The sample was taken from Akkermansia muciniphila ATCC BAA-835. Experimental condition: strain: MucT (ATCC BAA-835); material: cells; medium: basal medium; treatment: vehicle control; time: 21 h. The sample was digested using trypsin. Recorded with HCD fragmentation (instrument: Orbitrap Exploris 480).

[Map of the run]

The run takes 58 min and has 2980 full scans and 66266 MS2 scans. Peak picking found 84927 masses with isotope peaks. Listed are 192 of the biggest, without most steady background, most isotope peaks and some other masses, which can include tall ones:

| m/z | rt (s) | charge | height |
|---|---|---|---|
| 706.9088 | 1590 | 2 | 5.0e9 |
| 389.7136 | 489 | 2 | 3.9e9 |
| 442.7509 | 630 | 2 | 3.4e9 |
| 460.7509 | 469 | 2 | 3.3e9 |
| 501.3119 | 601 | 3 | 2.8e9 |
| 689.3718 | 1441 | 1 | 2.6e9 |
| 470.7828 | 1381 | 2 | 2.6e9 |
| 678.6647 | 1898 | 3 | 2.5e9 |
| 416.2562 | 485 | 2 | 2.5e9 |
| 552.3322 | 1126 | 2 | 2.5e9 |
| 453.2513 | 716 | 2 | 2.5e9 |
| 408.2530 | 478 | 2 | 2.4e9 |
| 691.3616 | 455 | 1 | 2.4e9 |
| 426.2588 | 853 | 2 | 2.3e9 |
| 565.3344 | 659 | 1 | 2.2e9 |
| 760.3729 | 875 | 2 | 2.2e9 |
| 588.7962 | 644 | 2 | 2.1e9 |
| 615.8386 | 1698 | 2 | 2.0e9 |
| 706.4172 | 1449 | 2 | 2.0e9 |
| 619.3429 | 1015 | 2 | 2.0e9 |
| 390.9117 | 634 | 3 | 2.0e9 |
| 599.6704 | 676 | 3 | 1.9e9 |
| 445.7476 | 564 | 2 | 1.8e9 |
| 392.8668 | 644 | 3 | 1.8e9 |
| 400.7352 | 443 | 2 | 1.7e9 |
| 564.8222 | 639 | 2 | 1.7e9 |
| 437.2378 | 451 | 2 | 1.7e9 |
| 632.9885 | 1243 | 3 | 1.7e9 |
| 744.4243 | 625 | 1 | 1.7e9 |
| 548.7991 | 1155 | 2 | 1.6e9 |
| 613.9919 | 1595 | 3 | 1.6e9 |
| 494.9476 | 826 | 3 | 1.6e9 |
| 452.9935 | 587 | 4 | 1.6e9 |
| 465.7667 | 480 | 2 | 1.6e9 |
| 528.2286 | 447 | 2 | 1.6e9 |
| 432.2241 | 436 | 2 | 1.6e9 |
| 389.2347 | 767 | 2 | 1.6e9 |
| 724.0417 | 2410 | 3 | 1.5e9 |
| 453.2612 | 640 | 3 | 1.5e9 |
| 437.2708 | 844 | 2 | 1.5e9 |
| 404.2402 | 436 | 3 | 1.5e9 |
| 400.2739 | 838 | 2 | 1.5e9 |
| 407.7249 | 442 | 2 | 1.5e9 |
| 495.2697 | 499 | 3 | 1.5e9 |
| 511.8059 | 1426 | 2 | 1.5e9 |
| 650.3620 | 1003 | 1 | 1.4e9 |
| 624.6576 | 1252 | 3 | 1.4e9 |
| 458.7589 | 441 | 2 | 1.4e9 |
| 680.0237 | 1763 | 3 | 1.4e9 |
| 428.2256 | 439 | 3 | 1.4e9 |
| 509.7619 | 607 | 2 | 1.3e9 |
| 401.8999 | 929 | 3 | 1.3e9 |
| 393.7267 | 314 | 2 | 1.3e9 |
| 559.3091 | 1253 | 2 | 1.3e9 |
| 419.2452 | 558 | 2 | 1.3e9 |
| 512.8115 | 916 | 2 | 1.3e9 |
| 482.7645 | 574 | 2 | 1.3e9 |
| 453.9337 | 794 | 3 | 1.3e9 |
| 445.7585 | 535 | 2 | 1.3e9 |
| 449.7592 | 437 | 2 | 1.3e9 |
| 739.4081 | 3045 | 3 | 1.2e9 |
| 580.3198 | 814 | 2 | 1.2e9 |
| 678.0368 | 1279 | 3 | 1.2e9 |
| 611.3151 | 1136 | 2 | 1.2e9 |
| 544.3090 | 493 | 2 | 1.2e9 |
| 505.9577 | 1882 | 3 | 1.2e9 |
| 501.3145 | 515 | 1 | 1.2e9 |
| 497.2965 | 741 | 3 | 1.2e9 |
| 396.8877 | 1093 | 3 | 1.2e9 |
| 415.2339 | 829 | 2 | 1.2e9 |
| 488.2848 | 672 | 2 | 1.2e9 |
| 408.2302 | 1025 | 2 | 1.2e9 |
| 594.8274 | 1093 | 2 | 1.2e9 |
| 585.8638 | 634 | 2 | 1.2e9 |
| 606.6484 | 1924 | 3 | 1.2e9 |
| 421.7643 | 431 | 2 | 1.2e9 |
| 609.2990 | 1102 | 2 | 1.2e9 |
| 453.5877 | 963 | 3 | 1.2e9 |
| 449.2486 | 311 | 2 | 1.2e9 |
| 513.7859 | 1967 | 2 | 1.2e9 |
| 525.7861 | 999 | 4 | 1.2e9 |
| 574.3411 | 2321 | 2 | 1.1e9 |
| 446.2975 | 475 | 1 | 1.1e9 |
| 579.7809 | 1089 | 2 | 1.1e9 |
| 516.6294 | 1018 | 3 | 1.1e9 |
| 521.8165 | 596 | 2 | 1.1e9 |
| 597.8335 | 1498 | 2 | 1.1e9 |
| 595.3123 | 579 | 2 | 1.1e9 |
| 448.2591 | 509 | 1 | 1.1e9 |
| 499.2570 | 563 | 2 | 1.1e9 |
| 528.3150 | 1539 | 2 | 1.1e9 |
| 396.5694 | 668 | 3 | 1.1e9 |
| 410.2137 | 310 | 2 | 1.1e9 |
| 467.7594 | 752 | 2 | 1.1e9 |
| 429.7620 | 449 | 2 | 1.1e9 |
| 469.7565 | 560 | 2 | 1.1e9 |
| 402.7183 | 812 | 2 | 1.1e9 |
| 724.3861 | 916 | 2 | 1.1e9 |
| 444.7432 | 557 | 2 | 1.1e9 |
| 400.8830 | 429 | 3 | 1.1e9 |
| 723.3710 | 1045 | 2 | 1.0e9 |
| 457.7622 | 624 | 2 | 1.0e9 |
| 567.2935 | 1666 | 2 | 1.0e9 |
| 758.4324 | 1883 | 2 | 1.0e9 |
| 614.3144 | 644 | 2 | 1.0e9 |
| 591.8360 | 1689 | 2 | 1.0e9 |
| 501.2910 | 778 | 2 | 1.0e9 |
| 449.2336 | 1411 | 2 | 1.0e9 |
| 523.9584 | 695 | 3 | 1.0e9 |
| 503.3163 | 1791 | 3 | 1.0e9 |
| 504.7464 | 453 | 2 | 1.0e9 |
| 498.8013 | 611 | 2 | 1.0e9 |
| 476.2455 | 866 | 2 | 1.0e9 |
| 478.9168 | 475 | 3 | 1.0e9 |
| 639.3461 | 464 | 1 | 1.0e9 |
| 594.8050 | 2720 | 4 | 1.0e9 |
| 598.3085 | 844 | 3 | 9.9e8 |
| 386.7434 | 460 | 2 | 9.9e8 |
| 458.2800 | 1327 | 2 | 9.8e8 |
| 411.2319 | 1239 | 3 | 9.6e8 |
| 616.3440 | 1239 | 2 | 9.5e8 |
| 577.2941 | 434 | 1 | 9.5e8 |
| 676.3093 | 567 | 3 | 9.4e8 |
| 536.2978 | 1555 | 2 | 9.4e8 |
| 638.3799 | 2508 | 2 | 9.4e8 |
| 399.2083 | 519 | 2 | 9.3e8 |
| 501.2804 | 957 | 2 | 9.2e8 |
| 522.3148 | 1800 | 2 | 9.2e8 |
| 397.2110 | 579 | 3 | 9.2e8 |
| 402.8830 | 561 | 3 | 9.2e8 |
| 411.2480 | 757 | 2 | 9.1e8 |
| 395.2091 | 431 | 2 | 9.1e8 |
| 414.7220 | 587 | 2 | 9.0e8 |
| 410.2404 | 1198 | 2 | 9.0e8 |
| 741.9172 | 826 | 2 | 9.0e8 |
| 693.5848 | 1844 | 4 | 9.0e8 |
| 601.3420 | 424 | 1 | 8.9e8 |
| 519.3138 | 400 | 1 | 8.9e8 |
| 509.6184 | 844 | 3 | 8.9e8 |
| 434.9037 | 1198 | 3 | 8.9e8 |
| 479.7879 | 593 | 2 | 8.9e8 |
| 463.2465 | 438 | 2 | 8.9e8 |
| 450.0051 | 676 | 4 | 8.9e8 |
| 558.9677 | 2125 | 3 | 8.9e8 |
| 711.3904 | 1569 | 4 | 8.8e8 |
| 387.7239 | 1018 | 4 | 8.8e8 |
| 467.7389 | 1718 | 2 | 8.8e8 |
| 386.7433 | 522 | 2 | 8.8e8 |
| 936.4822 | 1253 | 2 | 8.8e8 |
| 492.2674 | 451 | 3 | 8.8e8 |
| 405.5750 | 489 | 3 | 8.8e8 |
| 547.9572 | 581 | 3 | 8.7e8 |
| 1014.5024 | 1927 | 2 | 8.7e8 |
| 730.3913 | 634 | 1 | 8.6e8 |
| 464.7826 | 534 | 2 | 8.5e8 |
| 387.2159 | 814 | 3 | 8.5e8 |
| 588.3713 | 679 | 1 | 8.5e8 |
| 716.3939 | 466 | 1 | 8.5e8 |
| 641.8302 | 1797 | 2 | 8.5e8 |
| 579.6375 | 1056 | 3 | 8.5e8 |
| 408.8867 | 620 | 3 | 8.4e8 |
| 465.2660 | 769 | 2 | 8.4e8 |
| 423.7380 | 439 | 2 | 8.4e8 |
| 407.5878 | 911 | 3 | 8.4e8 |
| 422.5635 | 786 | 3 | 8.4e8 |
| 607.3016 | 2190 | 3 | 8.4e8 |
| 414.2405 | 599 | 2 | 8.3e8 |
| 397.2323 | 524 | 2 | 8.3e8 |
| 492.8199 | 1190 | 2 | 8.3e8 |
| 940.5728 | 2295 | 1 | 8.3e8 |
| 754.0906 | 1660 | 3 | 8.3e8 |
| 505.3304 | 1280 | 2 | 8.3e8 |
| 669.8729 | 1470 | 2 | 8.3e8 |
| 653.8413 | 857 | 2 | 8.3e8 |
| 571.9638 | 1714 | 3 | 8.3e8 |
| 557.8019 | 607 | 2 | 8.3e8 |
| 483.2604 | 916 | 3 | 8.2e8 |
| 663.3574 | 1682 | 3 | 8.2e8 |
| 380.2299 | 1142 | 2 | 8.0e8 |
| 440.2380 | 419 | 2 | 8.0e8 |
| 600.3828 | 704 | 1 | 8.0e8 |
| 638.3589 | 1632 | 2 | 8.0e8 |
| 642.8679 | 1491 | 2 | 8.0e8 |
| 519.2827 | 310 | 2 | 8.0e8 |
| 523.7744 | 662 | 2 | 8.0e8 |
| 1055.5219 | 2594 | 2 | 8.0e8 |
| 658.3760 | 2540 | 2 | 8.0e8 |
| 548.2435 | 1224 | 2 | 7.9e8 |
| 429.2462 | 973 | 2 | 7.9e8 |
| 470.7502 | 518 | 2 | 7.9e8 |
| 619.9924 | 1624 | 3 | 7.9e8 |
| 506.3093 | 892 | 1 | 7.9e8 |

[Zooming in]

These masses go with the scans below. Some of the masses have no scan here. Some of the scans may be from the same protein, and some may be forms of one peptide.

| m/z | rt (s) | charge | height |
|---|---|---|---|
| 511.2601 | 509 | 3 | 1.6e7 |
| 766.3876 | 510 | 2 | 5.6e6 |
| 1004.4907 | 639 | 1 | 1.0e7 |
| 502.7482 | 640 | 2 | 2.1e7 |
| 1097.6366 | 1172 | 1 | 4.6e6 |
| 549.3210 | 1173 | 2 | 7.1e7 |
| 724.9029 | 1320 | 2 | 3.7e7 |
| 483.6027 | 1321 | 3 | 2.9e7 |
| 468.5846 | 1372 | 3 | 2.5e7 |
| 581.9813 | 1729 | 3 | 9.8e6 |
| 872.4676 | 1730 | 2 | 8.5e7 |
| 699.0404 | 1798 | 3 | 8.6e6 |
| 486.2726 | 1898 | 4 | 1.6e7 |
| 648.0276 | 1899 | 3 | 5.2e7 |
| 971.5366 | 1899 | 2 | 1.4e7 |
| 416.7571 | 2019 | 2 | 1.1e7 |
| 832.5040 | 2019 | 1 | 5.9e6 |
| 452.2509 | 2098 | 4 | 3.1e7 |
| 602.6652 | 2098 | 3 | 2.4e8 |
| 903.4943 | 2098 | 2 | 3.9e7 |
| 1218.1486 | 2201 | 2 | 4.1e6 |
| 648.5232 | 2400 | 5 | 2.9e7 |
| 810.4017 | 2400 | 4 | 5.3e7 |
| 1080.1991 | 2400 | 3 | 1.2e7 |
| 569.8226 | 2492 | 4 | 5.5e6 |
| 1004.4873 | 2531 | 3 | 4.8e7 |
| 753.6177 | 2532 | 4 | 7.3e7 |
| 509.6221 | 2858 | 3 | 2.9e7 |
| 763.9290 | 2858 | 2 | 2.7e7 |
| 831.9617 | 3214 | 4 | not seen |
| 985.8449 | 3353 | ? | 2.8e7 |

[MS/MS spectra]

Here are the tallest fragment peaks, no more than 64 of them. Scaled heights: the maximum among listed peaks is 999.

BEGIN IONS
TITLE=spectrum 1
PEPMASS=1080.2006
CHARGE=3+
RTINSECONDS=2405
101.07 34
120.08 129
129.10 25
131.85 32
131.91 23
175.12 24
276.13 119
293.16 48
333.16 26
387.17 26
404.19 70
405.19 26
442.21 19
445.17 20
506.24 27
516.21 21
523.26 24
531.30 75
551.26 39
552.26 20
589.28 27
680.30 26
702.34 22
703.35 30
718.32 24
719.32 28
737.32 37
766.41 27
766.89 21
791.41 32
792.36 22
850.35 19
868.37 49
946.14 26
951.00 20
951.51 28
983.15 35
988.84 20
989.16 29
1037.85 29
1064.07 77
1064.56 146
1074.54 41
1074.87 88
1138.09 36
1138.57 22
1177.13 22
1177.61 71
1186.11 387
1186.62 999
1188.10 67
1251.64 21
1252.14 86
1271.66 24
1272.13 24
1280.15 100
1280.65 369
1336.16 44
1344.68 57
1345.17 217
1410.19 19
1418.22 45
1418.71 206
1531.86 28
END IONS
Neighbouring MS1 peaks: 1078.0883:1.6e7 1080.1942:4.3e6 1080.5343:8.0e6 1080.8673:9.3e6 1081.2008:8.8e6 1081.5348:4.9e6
Ranked matches:
- AGFQFEGMPFPEQLKKVQAAMAEGDERAR: 90%
From: ROK family protein (Amuc_0590, B2UPF0)
Assigned peaks: 175.12 [y1], 531.30 [y4], 703.35 [y6], 702.34 [y13²⁺], 951.00 [y17²⁺], 1064.07 [y19²⁺], 1186.11 [y21²⁺], 1251.64 [y22²⁺], 1280.15 [y23²⁺], 1344.68 [y24²⁺], 1418.22 [y25²⁺], 276.13 [b3], 404.19 [b4], 551.26 [b5], 680.30 [b6], 737.32 [b7], 868.37 [b8], 1177.61 [y21-NH3²⁺], 1336.16 [y24-NH3²⁺], 387.17 [b4-NH3], 719.32 [b7-H2O], 850.35 [b8-H2O], 101.07 [a2], 523.26 [a5], 1074.54 [prec-NH3³⁺], 333.16 [int GFQ], 120.08 [imm. F], 951.51 [y17²⁺ M+1], 1074.87 [prec-NH3³⁺ M+1], 1186.62 [y21²⁺ M+1]

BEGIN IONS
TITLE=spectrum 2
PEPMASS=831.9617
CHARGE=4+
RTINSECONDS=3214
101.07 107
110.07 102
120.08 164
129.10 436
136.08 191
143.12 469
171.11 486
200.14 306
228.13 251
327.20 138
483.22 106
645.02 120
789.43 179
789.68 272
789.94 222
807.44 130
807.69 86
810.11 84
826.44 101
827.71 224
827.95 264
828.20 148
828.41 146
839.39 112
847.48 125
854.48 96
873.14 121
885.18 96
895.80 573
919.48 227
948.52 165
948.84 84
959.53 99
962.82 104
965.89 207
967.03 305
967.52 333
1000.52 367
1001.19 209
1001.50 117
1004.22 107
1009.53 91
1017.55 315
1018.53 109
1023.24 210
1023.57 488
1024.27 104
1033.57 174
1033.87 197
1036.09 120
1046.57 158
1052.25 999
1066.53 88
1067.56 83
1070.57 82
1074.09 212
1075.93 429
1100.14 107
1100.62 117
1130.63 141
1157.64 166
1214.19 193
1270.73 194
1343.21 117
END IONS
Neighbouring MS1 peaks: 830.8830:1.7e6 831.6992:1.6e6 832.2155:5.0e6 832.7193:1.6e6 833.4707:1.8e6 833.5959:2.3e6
Ranked matches:
- VASGDGGQIIIDKAEEVLRTEFPELKIQLR: 90%
From: ROK family protein (Amuc_0590, B2UPF0)
Assigned peaks: 1036.09 [y17²⁺], 1100.14 [y18²⁺], 1157.64 [y19²⁺], 1214.19 [y20²⁺], 1270.73 [y21²⁺], 847.48 [y21³⁺], 885.18 [y22³⁺], 965.89 [y25³⁺], 1004.22 [y26³⁺], 1023.24 [y27³⁺], 1052.25 [y28³⁺], 789.43 [y28⁴⁺], 1075.93 [y29³⁺], 171.11 [b2], 967.52 [b19-H2O²⁺], 1018.53 [b20-NH3²⁺], 143.12 [a2], 827.71 [prec-NH3⁴⁺], 101.07 [imm. Q], 120.08 [imm. F], 789.68 [y28⁴⁺ M+1], 789.94 [y28⁴⁺ M+2], 1023.57 [y27³⁺ M+1]

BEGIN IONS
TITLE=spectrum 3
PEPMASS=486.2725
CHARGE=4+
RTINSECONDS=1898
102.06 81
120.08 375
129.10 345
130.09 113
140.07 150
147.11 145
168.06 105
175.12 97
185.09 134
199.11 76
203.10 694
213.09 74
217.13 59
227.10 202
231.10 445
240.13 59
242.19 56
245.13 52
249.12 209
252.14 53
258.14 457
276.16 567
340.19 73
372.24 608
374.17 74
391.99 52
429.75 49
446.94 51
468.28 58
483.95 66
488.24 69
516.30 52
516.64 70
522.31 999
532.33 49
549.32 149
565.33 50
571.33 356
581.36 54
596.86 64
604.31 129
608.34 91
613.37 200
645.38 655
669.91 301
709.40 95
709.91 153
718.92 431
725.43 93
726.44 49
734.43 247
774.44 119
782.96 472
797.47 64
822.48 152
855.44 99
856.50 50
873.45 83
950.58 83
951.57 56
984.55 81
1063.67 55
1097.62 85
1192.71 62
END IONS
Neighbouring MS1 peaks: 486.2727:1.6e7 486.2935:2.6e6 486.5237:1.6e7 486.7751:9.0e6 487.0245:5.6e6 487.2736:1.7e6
Ranked matches:
- TEFPELKIQLRVPDEK: 99%
From: ROK family protein (Amuc_0590, B2UPF0)
Assigned peaks: 147.11 [y1], 276.16 [y2], 488.24 [y4], 856.50 [y7], 984.55 [y8], 1097.62 [y9], 549.32 [y9²⁺], 613.37 [y10²⁺], 669.91 [y11²⁺], 446.94 [y11³⁺], 734.43 [y12²⁺], 782.96 [y13²⁺], 522.31 [y13³⁺], 571.33 [y14³⁺], 231.10 [b2], 129.10 [y1-H2O], 130.09 [y1-NH3], 258.14 [y2-H2O], 725.43 [y12-H2O²⁺], 774.44 [y13-NH3²⁺], 213.09 [b2-H2O], 718.92 [b12-H2O²⁺], 203.10 [a2], 199.11 [int PE-CO], 217.13 [int FP-CO], 227.10 [int PE], 242.19 [int LK], 245.13 [int FP], 340.19 [int PEL], 374.17 [int EFP], 102.06 [imm. E], 120.08 [imm. F]

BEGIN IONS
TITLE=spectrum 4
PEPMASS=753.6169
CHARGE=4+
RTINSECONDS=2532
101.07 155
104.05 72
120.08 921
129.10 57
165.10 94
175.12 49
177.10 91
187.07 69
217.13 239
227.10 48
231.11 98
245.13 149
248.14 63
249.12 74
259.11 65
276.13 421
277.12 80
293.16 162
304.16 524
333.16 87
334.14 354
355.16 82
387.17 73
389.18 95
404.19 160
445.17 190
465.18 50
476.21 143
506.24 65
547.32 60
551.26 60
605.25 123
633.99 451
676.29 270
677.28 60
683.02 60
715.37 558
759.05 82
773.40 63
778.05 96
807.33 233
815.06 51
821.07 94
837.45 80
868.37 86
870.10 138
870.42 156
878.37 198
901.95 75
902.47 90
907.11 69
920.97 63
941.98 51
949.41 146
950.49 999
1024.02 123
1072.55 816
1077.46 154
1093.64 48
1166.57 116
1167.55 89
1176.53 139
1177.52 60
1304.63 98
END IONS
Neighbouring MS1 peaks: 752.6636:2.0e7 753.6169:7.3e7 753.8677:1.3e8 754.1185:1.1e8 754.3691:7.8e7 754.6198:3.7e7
Compared with scan 1, the neutral mass is about 227.14 Da lighter. The peaks in common include that scan's b3, b4, b5, b8 and y1. Moved by the same mass, divided by the ion's charge: that scan's y4 to 304.16 (y2 here), y6 to 476.21 (y4 here), y17²⁺ to 837.45 (y15²⁺ here), y19²⁺ to 950.49 (y17²⁺ here), y21²⁺ to 1072.55 (y19²⁺ here).
Ranked matches:
- AGFQFEGMPFPEQLKKVQAAMAEGDER: 99%
From: ROK family protein (Amuc_0590, B2UPF0)
Assigned peaks: 175.12 [y1], 304.16 [y2], 476.21 [y4], 605.25 [y5], 676.29 [y6], 807.33 [y7], 878.37 [y8], 949.41 [y9], 1077.46 [y10], 1176.53 [y11], 1304.63 [y12], 773.40 [y14²⁺], 837.45 [y15²⁺], 901.95 [y16²⁺], 950.49 [y17²⁺], 633.99 [y17³⁺], 1024.02 [y18²⁺], 683.02 [y18³⁺], 1072.55 [y19²⁺], 715.37 [y19³⁺], 759.05 [y20³⁺], 1166.57 [y21²⁺], 778.05 [y21³⁺], 821.07 [y22³⁺], 870.10 [y23³⁺], 276.13 [b3], 404.19 [b4], 551.26 [b5], 868.37 [b8], 941.98 [y17-NH3²⁺], 387.17 [b4-NH3], 101.07 [a2], 248.14 [a3], 187.07 [int EG], 217.13 [int PF-CO], 227.10 [int PE], 245.13 [int PF], 249.12 [int FE-CO], 259.11 [int FE-H2O], 277.12 [int FE], 333.16 [int GFQ], 334.14 [int FEG], 355.16 [int PEQ], 465.18 [int FEGM], 104.05 [imm. M], 120.08 [imm. F]

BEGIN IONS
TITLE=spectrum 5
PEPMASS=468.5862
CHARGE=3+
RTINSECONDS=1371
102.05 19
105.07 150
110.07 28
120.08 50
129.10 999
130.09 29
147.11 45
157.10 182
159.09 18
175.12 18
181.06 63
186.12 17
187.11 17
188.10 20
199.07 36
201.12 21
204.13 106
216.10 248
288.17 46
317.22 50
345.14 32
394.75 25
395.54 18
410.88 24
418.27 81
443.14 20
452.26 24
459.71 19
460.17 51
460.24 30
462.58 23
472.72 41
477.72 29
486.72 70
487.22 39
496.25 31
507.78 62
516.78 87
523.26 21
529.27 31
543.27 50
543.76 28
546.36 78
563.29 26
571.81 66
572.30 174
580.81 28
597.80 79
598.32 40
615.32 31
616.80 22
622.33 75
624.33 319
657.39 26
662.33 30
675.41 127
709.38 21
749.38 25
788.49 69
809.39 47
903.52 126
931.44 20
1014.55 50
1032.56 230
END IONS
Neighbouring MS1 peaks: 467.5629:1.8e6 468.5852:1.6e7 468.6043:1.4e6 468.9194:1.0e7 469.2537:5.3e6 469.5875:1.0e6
Ranked matches:
- GVSQEDIEKTLGK: 99%
From: ROK family protein (Amuc_0590, B2UPF0)
Assigned peaks: 147.11 [y1], 204.13 [y2], 317.22 [y3], 418.27 [y4], 546.36 [y5], 675.41 [y6], 788.49 [y7], 394.75 [y7²⁺], 903.52 [y8], 452.26 [y8²⁺], 1032.56 [y9], 516.78 [y9²⁺], 580.81 [y10²⁺], 624.33 [y11²⁺], 157.10 [b2], 130.09 [y1-NH3], 186.12 [y2-H2O], 187.11 [y2-NH3], 201.12 [y4-NH3²⁺], 657.39 [y6-H2O], 1014.55 [y9-H2O], 507.78 [y9-H2O²⁺], 571.81 [y10-H2O²⁺], 572.30 [y10-NH3²⁺], 615.32 [y11-H2O²⁺], 129.10 [a2], 462.58 [prec-H2O³⁺], 188.10 [int SQ-CO], 216.10 [int SQ], 345.14 [int SQE], 460.17 [int SQED], 102.05 [imm. E]

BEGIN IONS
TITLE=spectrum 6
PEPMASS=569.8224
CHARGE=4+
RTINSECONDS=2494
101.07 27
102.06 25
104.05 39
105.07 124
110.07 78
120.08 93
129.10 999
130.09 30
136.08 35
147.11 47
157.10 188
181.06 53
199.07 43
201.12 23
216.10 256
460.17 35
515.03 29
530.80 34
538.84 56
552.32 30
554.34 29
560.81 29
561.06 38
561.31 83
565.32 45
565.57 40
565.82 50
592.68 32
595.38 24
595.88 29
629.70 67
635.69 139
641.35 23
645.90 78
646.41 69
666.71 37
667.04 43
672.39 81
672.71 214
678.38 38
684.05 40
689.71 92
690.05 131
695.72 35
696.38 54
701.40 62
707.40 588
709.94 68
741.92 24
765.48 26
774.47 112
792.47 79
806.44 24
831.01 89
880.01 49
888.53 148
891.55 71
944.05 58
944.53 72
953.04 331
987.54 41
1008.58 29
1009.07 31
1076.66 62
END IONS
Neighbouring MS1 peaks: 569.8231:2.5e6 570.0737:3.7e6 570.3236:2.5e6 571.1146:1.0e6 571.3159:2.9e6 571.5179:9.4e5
Compared with scan 5, this peptide measures about 872.52 Da heavier. Recurring here: that scan's b2 and y1. Shifted by that mass, divided by the ion's charge: scan 5's y2 to 1076.66 (y9 here), y7²⁺ to 831.01 (y14²⁺ here), y8²⁺ to 888.53 (y15²⁺ here), y9²⁺ to 953.04 (y16²⁺ here).
Ranked matches:
- GVSQEDIEKTLGKVFRTLQK: 99%
From: ROK family protein (Amuc_0590, B2UPF0)
Assigned peaks: 147.11 [y1], 792.47 [y6], 891.55 [y7], 1076.66 [y9], 538.84 [y9²⁺], 595.38 [y10²⁺], 645.90 [y11²⁺], 709.94 [y12²⁺], 774.47 [y13²⁺], 831.01 [y14²⁺], 554.34 [y14³⁺], 888.53 [y15²⁺], 592.68 [y15³⁺], 953.04 [y16²⁺], 635.69 [y16³⁺], 678.38 [y17³⁺], 707.40 [y18³⁺], 157.10 [b2], 130.09 [y1-NH3], 880.01 [y15-NH3²⁺], 944.05 [y16-H2O²⁺], 944.53 [y16-NH3²⁺], 129.10 [a2], 565.32 [prec-H2O⁴⁺], 565.57 [prec-NH3⁴⁺], 216.10 [int SQ], 460.17 [int SQED], 101.07 [imm. Q], 102.06 [imm. E], 120.08 [imm. F], 565.82 [prec-NH3⁴⁺ M+1], 595.88 [y10²⁺ M+1]

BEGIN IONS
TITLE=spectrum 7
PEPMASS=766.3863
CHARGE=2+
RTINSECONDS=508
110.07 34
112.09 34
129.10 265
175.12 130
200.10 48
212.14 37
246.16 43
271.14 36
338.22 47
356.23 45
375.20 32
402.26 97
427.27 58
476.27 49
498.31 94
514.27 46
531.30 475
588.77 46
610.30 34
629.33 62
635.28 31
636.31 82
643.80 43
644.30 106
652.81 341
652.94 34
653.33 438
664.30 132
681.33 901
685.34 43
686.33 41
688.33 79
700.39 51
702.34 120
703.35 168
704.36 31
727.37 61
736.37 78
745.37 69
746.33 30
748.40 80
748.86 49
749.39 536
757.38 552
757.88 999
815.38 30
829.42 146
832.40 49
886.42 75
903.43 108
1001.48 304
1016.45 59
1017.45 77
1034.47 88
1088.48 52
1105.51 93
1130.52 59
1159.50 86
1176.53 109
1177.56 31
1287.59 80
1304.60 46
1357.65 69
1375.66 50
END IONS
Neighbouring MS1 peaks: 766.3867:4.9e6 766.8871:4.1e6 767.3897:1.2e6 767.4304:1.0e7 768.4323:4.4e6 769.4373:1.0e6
Compared with scan 1, this peptide measures about 1706.82 Da lighter. The peaks in common include scan 1's y1, y4, y6 and y13²⁺.
Ranked matches:
- KVQAAMAEGDERAR: 99%
From: ROK family protein (Amuc_0590, B2UPF0)
Assigned peaks: 175.12 [y1], 246.16 [y2], 402.26 [y3], 531.30 [y4], 703.35 [y6], 832.40 [y7], 903.43 [y8], 1034.47 [y9], 1105.51 [y10], 1176.53 [y11], 588.77 [y11²⁺], 1304.60 [y12], 652.81 [y12²⁺], 702.34 [y13²⁺], 356.23 [b3], 427.27 [b4], 498.31 [b5], 700.39 [b7], 829.42 [b8], 1001.48 [b10], 1130.52 [b11], 1357.65 [b13], 514.27 [y4-NH3], 685.34 [y6-H2O], 686.33 [y6-NH3], 815.38 [y7-NH3], 1016.45 [y9-H2O], 1017.45 [y9-NH3], 1088.48 [y10-NH3], 1159.50 [y11-NH3], 1287.59 [y12-NH3], 643.80 [y12-H2O²⁺], 644.30 [y12-NH3²⁺], 338.22 [b3-H2O], 757.38 [prec-H2O²⁺], 757.88 [prec-NH3²⁺], 200.10 [int QA], 271.14 [int QAA], 112.09 [imm. R-NH3]

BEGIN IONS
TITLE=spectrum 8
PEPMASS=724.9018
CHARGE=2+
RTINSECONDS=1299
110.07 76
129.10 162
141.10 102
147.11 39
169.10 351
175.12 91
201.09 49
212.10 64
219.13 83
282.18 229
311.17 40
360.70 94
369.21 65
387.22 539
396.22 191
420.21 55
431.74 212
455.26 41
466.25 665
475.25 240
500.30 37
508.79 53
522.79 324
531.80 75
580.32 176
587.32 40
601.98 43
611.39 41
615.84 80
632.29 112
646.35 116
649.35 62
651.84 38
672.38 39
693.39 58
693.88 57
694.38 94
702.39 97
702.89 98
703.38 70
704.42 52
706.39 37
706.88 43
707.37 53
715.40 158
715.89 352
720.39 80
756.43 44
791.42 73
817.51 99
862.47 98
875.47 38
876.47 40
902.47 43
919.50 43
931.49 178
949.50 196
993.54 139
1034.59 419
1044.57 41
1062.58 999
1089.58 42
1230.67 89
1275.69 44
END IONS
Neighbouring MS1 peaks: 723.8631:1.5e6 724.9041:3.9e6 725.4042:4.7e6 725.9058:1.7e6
Ranked matches:
- RHGQAVAAASLPALS: 99%
From: ROK family protein (Amuc_0590, B2UPF0)
Assigned peaks: 219.13 [y2], 387.22 [y4], 500.30 [y5], 649.35 [b6], 720.39 [b7], 360.70 [b7²⁺], 791.42 [b8], 396.22 [b8²⁺], 862.47 [b9], 431.74 [b9²⁺], 949.50 [b10], 475.25 [b10²⁺], 1062.58 [b11], 531.80 [b11²⁺], 580.32 [b12²⁺], 1230.67 [b13], 615.84 [b13²⁺], 672.38 [b14²⁺], 369.21 [y4-H2O], 931.49 [b10-H2O], 466.25 [b10-H2O²⁺], 1044.57 [b11-H2O], 522.79 [b11-H2O²⁺], 1034.59 [a11], 715.89 [prec-H2O²⁺], 141.10 [int PA-CO], 169.10 [int PA], 282.18 [int LPA], 110.07 [imm. H]

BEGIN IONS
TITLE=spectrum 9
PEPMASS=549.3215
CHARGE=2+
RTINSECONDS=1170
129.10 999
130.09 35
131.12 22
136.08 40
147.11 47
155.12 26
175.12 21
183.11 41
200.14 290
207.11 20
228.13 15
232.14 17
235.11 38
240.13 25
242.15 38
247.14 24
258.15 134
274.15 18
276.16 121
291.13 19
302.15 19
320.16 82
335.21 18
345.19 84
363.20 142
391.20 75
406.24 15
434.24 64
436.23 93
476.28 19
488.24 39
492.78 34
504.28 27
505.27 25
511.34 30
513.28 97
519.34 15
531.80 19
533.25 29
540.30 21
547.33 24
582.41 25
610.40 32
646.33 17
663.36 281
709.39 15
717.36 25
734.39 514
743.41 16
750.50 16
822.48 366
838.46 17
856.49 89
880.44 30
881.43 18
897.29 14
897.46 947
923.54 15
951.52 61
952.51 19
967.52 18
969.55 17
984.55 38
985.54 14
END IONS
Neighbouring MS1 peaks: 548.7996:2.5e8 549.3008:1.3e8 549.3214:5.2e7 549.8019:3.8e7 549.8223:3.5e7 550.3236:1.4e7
Compared with scan 3, this peptide measures about 844.43 Da lighter. Shared peaks include that scan's y1, y2, y4, y7 and y8.
Ranked matches:
- IQLRVPDEK: 99%
From: ROK family protein (Amuc_0590, B2UPF0)
Assigned peaks: 147.11 [y1], 276.16 [y2], 488.24 [y4], 743.41 [y6], 856.49 [y7], 984.55 [y8], 492.78 [y8²⁺], 242.15 [b2], 511.34 [b4], 610.40 [b5], 822.48 [b7], 951.52 [b8], 129.10 [y1-H2O], 130.09 [y1-NH3], 258.15 [y2-H2O], 363.20 [y6-H2O²⁺], 967.52 [y8-NH3]
Likely also present: AKYAINGFGR, 2+, precursor 548.80. Ions: 175.12 [y1], 200.14 [b2], 232.14 [y2], 434.24 [b4], 436.23 [y4], 547.33 [b5], 663.36 [y6], 734.39 [y7], 897.46 [y8]

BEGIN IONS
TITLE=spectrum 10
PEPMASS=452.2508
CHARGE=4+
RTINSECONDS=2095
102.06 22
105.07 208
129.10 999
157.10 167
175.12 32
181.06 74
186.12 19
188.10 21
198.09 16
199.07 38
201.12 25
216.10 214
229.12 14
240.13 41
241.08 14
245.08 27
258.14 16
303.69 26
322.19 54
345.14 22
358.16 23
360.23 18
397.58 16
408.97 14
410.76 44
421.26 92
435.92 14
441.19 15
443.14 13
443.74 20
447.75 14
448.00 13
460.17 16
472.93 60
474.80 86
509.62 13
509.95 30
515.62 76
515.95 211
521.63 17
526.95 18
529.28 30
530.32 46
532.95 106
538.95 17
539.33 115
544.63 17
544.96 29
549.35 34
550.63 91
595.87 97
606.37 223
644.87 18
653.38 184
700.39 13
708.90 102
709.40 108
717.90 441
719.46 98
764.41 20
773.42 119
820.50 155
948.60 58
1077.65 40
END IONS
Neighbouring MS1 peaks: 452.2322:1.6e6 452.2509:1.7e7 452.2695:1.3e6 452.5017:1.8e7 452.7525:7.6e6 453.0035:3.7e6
Relative to scan 5, the neutral mass is about 402.24 Da heavier. The peaks in common include that scan's b2. Moved by the same mass: that scan's y1 to 549.35 (y4 here), y2 to 606.37 (y5 here), y3 to 719.46 (y6 here), y4 to 820.50 (y7 here), y5 to 948.60 (y8 here).
Ranked matches:
- GVSQEDIEKTLGKVFR: 99%
From: ROK family protein (Amuc_0590, B2UPF0)
Assigned peaks: 175.12 [y1], 322.19 [y2], 421.26 [y3], 549.35 [y4], 606.37 [y5], 303.69 [y5²⁺], 719.46 [y6], 360.23 [y6²⁺], 820.50 [y7], 410.76 [y7²⁺], 948.60 [y8], 474.80 [y8²⁺], 1077.65 [y9], 539.33 [y9²⁺], 595.87 [y10²⁺], 397.58 [y10³⁺], 653.38 [y11²⁺], 435.92 [y11³⁺], 717.90 [y12²⁺], 521.63 [y13³⁺], 550.63 [y14³⁺], 157.10 [b2], 544.63 [b15³⁺], 530.32 [y9-H2O²⁺], 644.87 [y11-NH3²⁺], 708.90 [y12-H2O²⁺], 773.42 [y13-NH3²⁺], 129.10 [a2], 447.75 [prec-H2O⁴⁺], 448.00 [prec-NH3⁴⁺], 186.12 [int GK], 188.10 [int SQ-CO], 198.09 [int SQ-H2O], 201.12 [int DI-CO], 216.10 [int SQ], 229.12 [int DI], 240.13 [int EK-H2O], 245.08 [int ED], 258.14 [int EK], 345.14 [int SQE], 358.16 [int EDI], 460.17 [int SQED], 102.06 [imm. E], 544.96 [b15³⁺ M+1], 709.40 [y12-H2O²⁺ M+1]

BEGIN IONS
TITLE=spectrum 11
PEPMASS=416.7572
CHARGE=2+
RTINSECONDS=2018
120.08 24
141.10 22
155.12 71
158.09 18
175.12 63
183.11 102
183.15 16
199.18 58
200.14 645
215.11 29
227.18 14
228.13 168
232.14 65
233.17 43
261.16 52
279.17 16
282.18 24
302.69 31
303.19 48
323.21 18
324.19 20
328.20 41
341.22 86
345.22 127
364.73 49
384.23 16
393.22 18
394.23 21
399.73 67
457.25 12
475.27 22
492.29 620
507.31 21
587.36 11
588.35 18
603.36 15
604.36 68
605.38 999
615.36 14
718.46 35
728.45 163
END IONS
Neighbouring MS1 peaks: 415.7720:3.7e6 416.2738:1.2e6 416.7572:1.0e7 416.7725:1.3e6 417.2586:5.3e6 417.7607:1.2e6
Ranked matches:
- NLLFLGR: 99%
From: ROK family protein (Amuc_0590, B2UPF0)
Assigned peaks: 175.12 [y1], 232.14 [y2], 345.22 [y3], 492.29 [y4], 605.38 [y5], 718.46 [y6], 228.13 [b2], 341.22 [b3], 158.09 [y1-NH3], 215.11 [y2-NH3], 328.20 [y3-NH3], 475.27 [y4-NH3], 588.35 [y5-NH3], 323.21 [b3-H2O], 324.19 [b3-NH3], 200.14 [a2], 199.18 [int LL-CO], 227.18 [int LL], 233.17 [int LF-CO], 261.16 [int LF], 120.08 [imm. F]

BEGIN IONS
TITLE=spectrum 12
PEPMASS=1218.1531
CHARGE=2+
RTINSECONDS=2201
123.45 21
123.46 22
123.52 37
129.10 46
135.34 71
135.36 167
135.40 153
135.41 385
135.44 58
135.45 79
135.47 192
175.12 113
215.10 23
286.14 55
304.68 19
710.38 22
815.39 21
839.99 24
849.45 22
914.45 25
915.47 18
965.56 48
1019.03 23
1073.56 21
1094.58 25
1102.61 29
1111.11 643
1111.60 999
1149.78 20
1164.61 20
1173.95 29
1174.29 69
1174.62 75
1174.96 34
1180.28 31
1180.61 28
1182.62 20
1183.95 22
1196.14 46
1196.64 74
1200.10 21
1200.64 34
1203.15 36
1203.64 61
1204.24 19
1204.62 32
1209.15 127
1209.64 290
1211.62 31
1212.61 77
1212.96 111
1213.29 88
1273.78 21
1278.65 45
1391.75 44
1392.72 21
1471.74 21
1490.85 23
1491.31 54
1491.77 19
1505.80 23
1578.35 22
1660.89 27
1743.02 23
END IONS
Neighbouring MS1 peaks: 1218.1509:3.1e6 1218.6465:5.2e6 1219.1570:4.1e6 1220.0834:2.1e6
Ranked matches:
- VDAIGGSSAGVIINSEVRTSSLFR: 90%
From: ROK family protein (Amuc_0590, B2UPF0)
Assigned peaks: 175.12 [y1], 710.38 [y6], 965.56 [y8], 1094.58 [y9], 1019.03 [y20²⁺], 1111.11 [y22²⁺], 215.10 [b2], 286.14 [b3], 815.39 [b10], 914.45 [b11], 849.45 [y7-NH3], 1164.61 [y10-NH3], 1278.65 [y11-NH3], 1391.75 [y12-NH3], 1660.89 [y15-NH3], 1102.61 [y22-NH3²⁺], 1209.15 [prec-H2O²⁺], 1209.64 [prec-NH3²⁺]

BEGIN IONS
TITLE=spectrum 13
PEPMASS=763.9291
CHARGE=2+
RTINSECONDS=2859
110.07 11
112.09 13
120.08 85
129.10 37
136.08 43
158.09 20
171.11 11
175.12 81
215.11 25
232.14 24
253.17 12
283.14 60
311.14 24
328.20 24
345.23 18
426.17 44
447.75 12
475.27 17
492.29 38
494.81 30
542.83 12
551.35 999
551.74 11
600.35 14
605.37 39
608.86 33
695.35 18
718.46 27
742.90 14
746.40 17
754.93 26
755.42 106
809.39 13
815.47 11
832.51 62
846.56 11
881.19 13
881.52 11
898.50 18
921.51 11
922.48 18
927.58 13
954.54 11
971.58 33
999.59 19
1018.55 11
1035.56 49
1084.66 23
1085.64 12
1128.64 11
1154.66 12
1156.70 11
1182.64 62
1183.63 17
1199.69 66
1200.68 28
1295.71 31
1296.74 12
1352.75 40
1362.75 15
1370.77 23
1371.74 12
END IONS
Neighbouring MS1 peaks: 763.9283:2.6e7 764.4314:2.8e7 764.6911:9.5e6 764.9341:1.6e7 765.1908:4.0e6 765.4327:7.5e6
Relative to scan 11, this peptide measures about 694.34 Da heavier. Shared peaks include scan 11's y1, y2, y3, y4, y5 and y6. Shifted by that mass: scan 11's b2 to 922.48 (b7 here), b3 to 1035.56 (b8 here).
Ranked matches:
- FYDIRNLLFLGR: 99%
From: ROK family protein (Amuc_0590, B2UPF0)
Assigned peaks: 175.12 [y1], 232.14 [y2], 345.23 [y3], 492.29 [y4], 605.37 [y5], 718.46 [y6], 832.51 [y7], 494.81 [y8²⁺], 551.35 [y9²⁺], 608.86 [y10²⁺], 311.14 [b2], 426.17 [b3], 695.35 [b5], 809.39 [b6], 922.48 [b7], 1035.56 [b8], 1182.64 [b9], 1295.71 [b10], 1352.75 [b11], 158.09 [y1-NH3], 215.11 [y2-NH3], 328.20 [y3-NH3], 475.27 [y4-NH3], 815.47 [y7-NH3], 971.58 [y8-NH3], 1084.66 [y9-NH3], 542.83 [y9-NH3²⁺], 1199.69 [y10-NH3], 600.35 [y10-NH3²⁺], 1362.75 [y11-NH3], 1018.55 [b8-NH3], 283.14 [a2], 754.93 [prec-H2O²⁺], 755.42 [prec-NH3²⁺], 171.11 [int LG], 112.09 [imm. R-NH3], 120.08 [imm. F], 136.08 [imm. Y]

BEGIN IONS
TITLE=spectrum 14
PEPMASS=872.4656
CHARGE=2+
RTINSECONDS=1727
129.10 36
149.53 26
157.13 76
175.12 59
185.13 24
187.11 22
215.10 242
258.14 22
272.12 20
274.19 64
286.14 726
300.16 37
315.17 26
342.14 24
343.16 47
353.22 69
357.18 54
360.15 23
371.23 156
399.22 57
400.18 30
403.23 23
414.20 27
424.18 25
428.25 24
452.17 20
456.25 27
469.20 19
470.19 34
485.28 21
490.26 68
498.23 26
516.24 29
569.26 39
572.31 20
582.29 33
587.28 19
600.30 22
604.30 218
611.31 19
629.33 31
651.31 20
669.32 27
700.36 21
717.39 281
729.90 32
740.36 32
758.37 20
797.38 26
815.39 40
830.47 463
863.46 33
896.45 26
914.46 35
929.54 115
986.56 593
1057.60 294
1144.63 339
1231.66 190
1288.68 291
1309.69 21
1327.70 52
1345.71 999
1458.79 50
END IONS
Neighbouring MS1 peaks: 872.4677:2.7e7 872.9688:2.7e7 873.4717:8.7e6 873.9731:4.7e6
Compared with scan 12, the neutral mass is about 691.37 Da lighter. Recurring here: scan 12's b2, b3, b10, b11 and y1. Shifted by that mass: that scan's y8 to 274.19 (y2 here).
Ranked matches:
- VDAIGGSSAGVIINSEVR: 99%
From: ROK family protein (Amuc_0590, B2UPF0)
Assigned peaks: 175.12 [y1], 274.19 [y2], 403.23 [y3], 490.26 [y4], 604.30 [y5], 717.39 [y6], 830.47 [y7], 929.54 [y8], 986.56 [y9], 1057.60 [y10], 1144.63 [y11], 1231.66 [y12], 1288.68 [y13], 1345.71 [y14], 1458.79 [y15], 729.90 [y15²⁺], 215.10 [b2], 286.14 [b3], 399.22 [b4], 456.25 [b5], 600.30 [b7], 758.37 [b9], 815.39 [b10], 914.46 [b11], 587.28 [y5-NH3], 700.36 [y6-NH3], 485.28 [y9-NH3²⁺], 1327.70 [y14-H2O], 582.29 [b7-H2O], 669.32 [b8-H2O], 740.36 [b9-H2O], 797.38 [b10-H2O], 896.45 [b11-H2O], 187.11 [a2], 258.14 [a3], 371.23 [a4], 572.31 [a7], 863.46 [prec-H2O²⁺], 157.13 [int AI-CO], 185.13 [int AI], 300.16 [int DAI], 315.17 [int INS], 357.18 [int DAIG]

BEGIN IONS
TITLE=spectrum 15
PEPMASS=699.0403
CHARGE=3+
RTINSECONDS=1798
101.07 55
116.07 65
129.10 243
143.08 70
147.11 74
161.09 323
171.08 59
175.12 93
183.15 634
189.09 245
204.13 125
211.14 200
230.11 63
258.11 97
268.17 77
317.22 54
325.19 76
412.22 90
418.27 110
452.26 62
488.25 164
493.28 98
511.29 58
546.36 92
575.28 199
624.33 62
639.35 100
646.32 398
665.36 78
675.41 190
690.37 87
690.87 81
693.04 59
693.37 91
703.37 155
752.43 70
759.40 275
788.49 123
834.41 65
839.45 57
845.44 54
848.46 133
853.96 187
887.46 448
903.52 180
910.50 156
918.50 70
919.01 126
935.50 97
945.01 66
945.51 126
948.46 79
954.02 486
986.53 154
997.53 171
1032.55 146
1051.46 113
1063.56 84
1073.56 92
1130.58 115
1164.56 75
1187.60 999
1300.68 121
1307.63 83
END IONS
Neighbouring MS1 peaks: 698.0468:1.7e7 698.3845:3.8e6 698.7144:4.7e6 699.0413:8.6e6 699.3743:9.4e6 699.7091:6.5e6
Compared with scan 5, this peptide measures about 691.36 Da heavier. Shared peaks include that scan's y4, y5, y6, y7, y8, y8²⁺, y9 and y11²⁺. Shifted by that mass: scan 5's b2 to 848.46 (b8 here).
Ranked matches:
- TSSLFRGVSQEDIEKTLGK: 99%
From: ROK family protein (Amuc_0590, B2UPF0)
Assigned peaks: 147.11 [y1], 204.13 [y2], 317.22 [y3], 418.27 [y4], 546.36 [y5], 675.41 [y6], 788.49 [y7], 903.52 [y8], 452.26 [y8²⁺], 1032.55 [y9], 624.33 [y11²⁺], 853.96 [y15²⁺], 910.50 [y16²⁺], 954.02 [y17²⁺], 997.53 [y18²⁺], 665.36 [y18³⁺], 189.09 [b2], 848.46 [b8], 935.50 [b9], 1063.56 [b10], 1307.63 [b12], 129.10 [y1-H2O], 845.44 [y15-NH3²⁺], 945.01 [y17-H2O²⁺], 945.51 [y17-NH3²⁺], 171.08 [b2-H2O], 258.11 [b3-H2O], 161.09 [a2], 693.04 [prec-H2O³⁺], 693.37 [prec-NH3³⁺], 101.07 [imm. Q]

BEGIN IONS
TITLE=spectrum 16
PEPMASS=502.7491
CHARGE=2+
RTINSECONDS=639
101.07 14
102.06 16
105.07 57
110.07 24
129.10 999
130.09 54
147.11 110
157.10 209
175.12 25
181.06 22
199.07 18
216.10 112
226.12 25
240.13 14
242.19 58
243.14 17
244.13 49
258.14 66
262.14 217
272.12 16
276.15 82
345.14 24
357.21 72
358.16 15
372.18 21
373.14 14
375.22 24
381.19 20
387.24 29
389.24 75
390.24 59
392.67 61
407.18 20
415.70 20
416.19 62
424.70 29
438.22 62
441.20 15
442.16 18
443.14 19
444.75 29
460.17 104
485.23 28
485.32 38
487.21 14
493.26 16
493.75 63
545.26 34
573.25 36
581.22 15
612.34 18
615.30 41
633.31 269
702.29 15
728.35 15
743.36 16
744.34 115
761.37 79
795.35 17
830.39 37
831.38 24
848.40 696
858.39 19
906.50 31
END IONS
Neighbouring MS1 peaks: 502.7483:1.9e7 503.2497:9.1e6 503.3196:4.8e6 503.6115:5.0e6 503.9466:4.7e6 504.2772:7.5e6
Relative to scan 5, this peptide measures about 399.25 Da lighter. The peaks in common include that scan's b2 and y1. Moved by the same mass, divided by the ion's charge: scan 5's y6 to 276.15 (y2 here), y7 to 389.24 (y3 here), y9 to 633.31 (y5 here), y10²⁺ to 381.19 (y6²⁺ here), y11²⁺ to 424.70 (y7²⁺ here).
Ranked matches:
- GVSQEDIEK: 99%
From: ROK family protein (Amuc_0590, B2UPF0)
Assigned peaks: 147.11 [y1], 276.15 [y2], 389.24 [y3], 633.31 [y5], 761.37 [y6], 381.19 [y6²⁺], 848.40 [y7], 424.70 [y7²⁺], 157.10 [b2], 244.13 [b3], 858.39 [b8], 130.09 [y1-NH3], 258.14 [y2-H2O], 615.30 [y5-H2O], 743.36 [y6-H2O], 744.34 [y6-NH3], 830.39 [y7-H2O], 831.38 [y7-NH3], 415.70 [y7-H2O²⁺], 416.19 [y7-NH3²⁺], 226.12 [b3-H2O], 129.10 [a2], 493.75 [prec-H2O²⁺], 216.10 [int SQ], 243.14 [int IE], 345.14 [int SQE], 358.16 [int EDI], 373.14 [int QED], 460.17 [int SQED], 487.21 [int EDIE], 101.07 [imm. Q], 102.06 [imm. E]

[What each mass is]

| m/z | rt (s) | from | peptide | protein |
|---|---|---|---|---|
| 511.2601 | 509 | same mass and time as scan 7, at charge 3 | KVQAAMAEGDERAR | ROK family protein (B2UPF0) |
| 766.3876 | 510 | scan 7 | KVQAAMAEGDERAR | ROK family protein (B2UPF0) |
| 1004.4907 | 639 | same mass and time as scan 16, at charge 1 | GVSQEDIEK | ROK family protein (B2UPF0) |
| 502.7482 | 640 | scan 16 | GVSQEDIEK | ROK family protein (B2UPF0) |
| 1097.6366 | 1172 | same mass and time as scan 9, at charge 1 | IQLRVPDEK | ROK family protein (B2UPF0) |
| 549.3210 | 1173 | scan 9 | IQLRVPDEK | ROK family protein (B2UPF0) |
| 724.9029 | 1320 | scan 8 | RHGQAVAAASLPALS | ROK family protein (B2UPF0) |
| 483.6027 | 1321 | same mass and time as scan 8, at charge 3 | RHGQAVAAASLPALS | ROK family protein (B2UPF0) |
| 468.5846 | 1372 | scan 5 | GVSQEDIEKTLGK | ROK family protein (B2UPF0) |
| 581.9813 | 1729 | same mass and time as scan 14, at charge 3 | VDAIGGSSAGVIINSEVR | ROK family protein (B2UPF0) |
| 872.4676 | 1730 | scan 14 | VDAIGGSSAGVIINSEVR | ROK family protein (B2UPF0) |
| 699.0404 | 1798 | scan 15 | TSSLFRGVSQEDIEKTLGK | ROK family protein (B2UPF0) |
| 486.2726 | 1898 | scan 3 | TEFPELKIQLRVPDEK | ROK family protein (B2UPF0) |
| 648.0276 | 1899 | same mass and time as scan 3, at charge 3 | TEFPELKIQLRVPDEK | ROK family protein (B2UPF0) |
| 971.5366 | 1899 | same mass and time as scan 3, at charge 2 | TEFPELKIQLRVPDEK | ROK family protein (B2UPF0) |
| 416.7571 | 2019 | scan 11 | NLLFLGR | ROK family protein (B2UPF0) |
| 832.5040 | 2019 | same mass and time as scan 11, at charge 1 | NLLFLGR | ROK family protein (B2UPF0) |
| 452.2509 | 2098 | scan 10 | GVSQEDIEKTLGKVFR | ROK family protein (B2UPF0) |
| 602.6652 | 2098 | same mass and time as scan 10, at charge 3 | GVSQEDIEKTLGKVFR | ROK family protein (B2UPF0) |
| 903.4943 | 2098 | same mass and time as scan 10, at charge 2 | GVSQEDIEKTLGKVFR | ROK family protein (B2UPF0) |
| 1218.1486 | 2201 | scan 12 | VDAIGGSSAGVIINSEVRTSSLFR | ROK family protein (B2UPF0) |
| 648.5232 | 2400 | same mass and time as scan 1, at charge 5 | AGFQFEGMPFPEQLKKVQAAMAEGDERAR | ROK family protein (B2UPF0) |
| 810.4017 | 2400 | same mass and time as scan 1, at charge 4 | AGFQFEGMPFPEQLKKVQAAMAEGDERAR | ROK family protein (B2UPF0) |
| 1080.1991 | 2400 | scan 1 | AGFQFEGMPFPEQLKKVQAAMAEGDERAR | ROK family protein (B2UPF0) |
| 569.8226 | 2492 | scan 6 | GVSQEDIEKTLGKVFRTLQK | ROK family protein (B2UPF0) |
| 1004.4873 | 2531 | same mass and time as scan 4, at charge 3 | AGFQFEGMPFPEQLKKVQAAMAEGDER | ROK family protein (B2UPF0) |
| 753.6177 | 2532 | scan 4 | AGFQFEGMPFPEQLKKVQAAMAEGDER | ROK family protein (B2UPF0) |
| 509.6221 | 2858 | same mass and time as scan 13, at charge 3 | FYDIRNLLFLGR | ROK family protein (B2UPF0) |
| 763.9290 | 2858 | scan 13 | FYDIRNLLFLGR | ROK family protein (B2UPF0) |
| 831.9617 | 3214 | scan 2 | VASGDGGQIIIDKAEEVLRTEFPELKIQLR | ROK family protein (B2UPF0) |
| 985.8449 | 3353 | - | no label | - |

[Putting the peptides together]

- Scans 1, 2, 3, 4, 5, 6, 7, 8, 9, 10, 11, 12, 13, 14, 15 and 16: 16 peptides of ROK family protein (Amuc_0590, B2UPF0). These scans cover residues 210-253, 349-377, 397-443 and 446-460 of its 460 residues.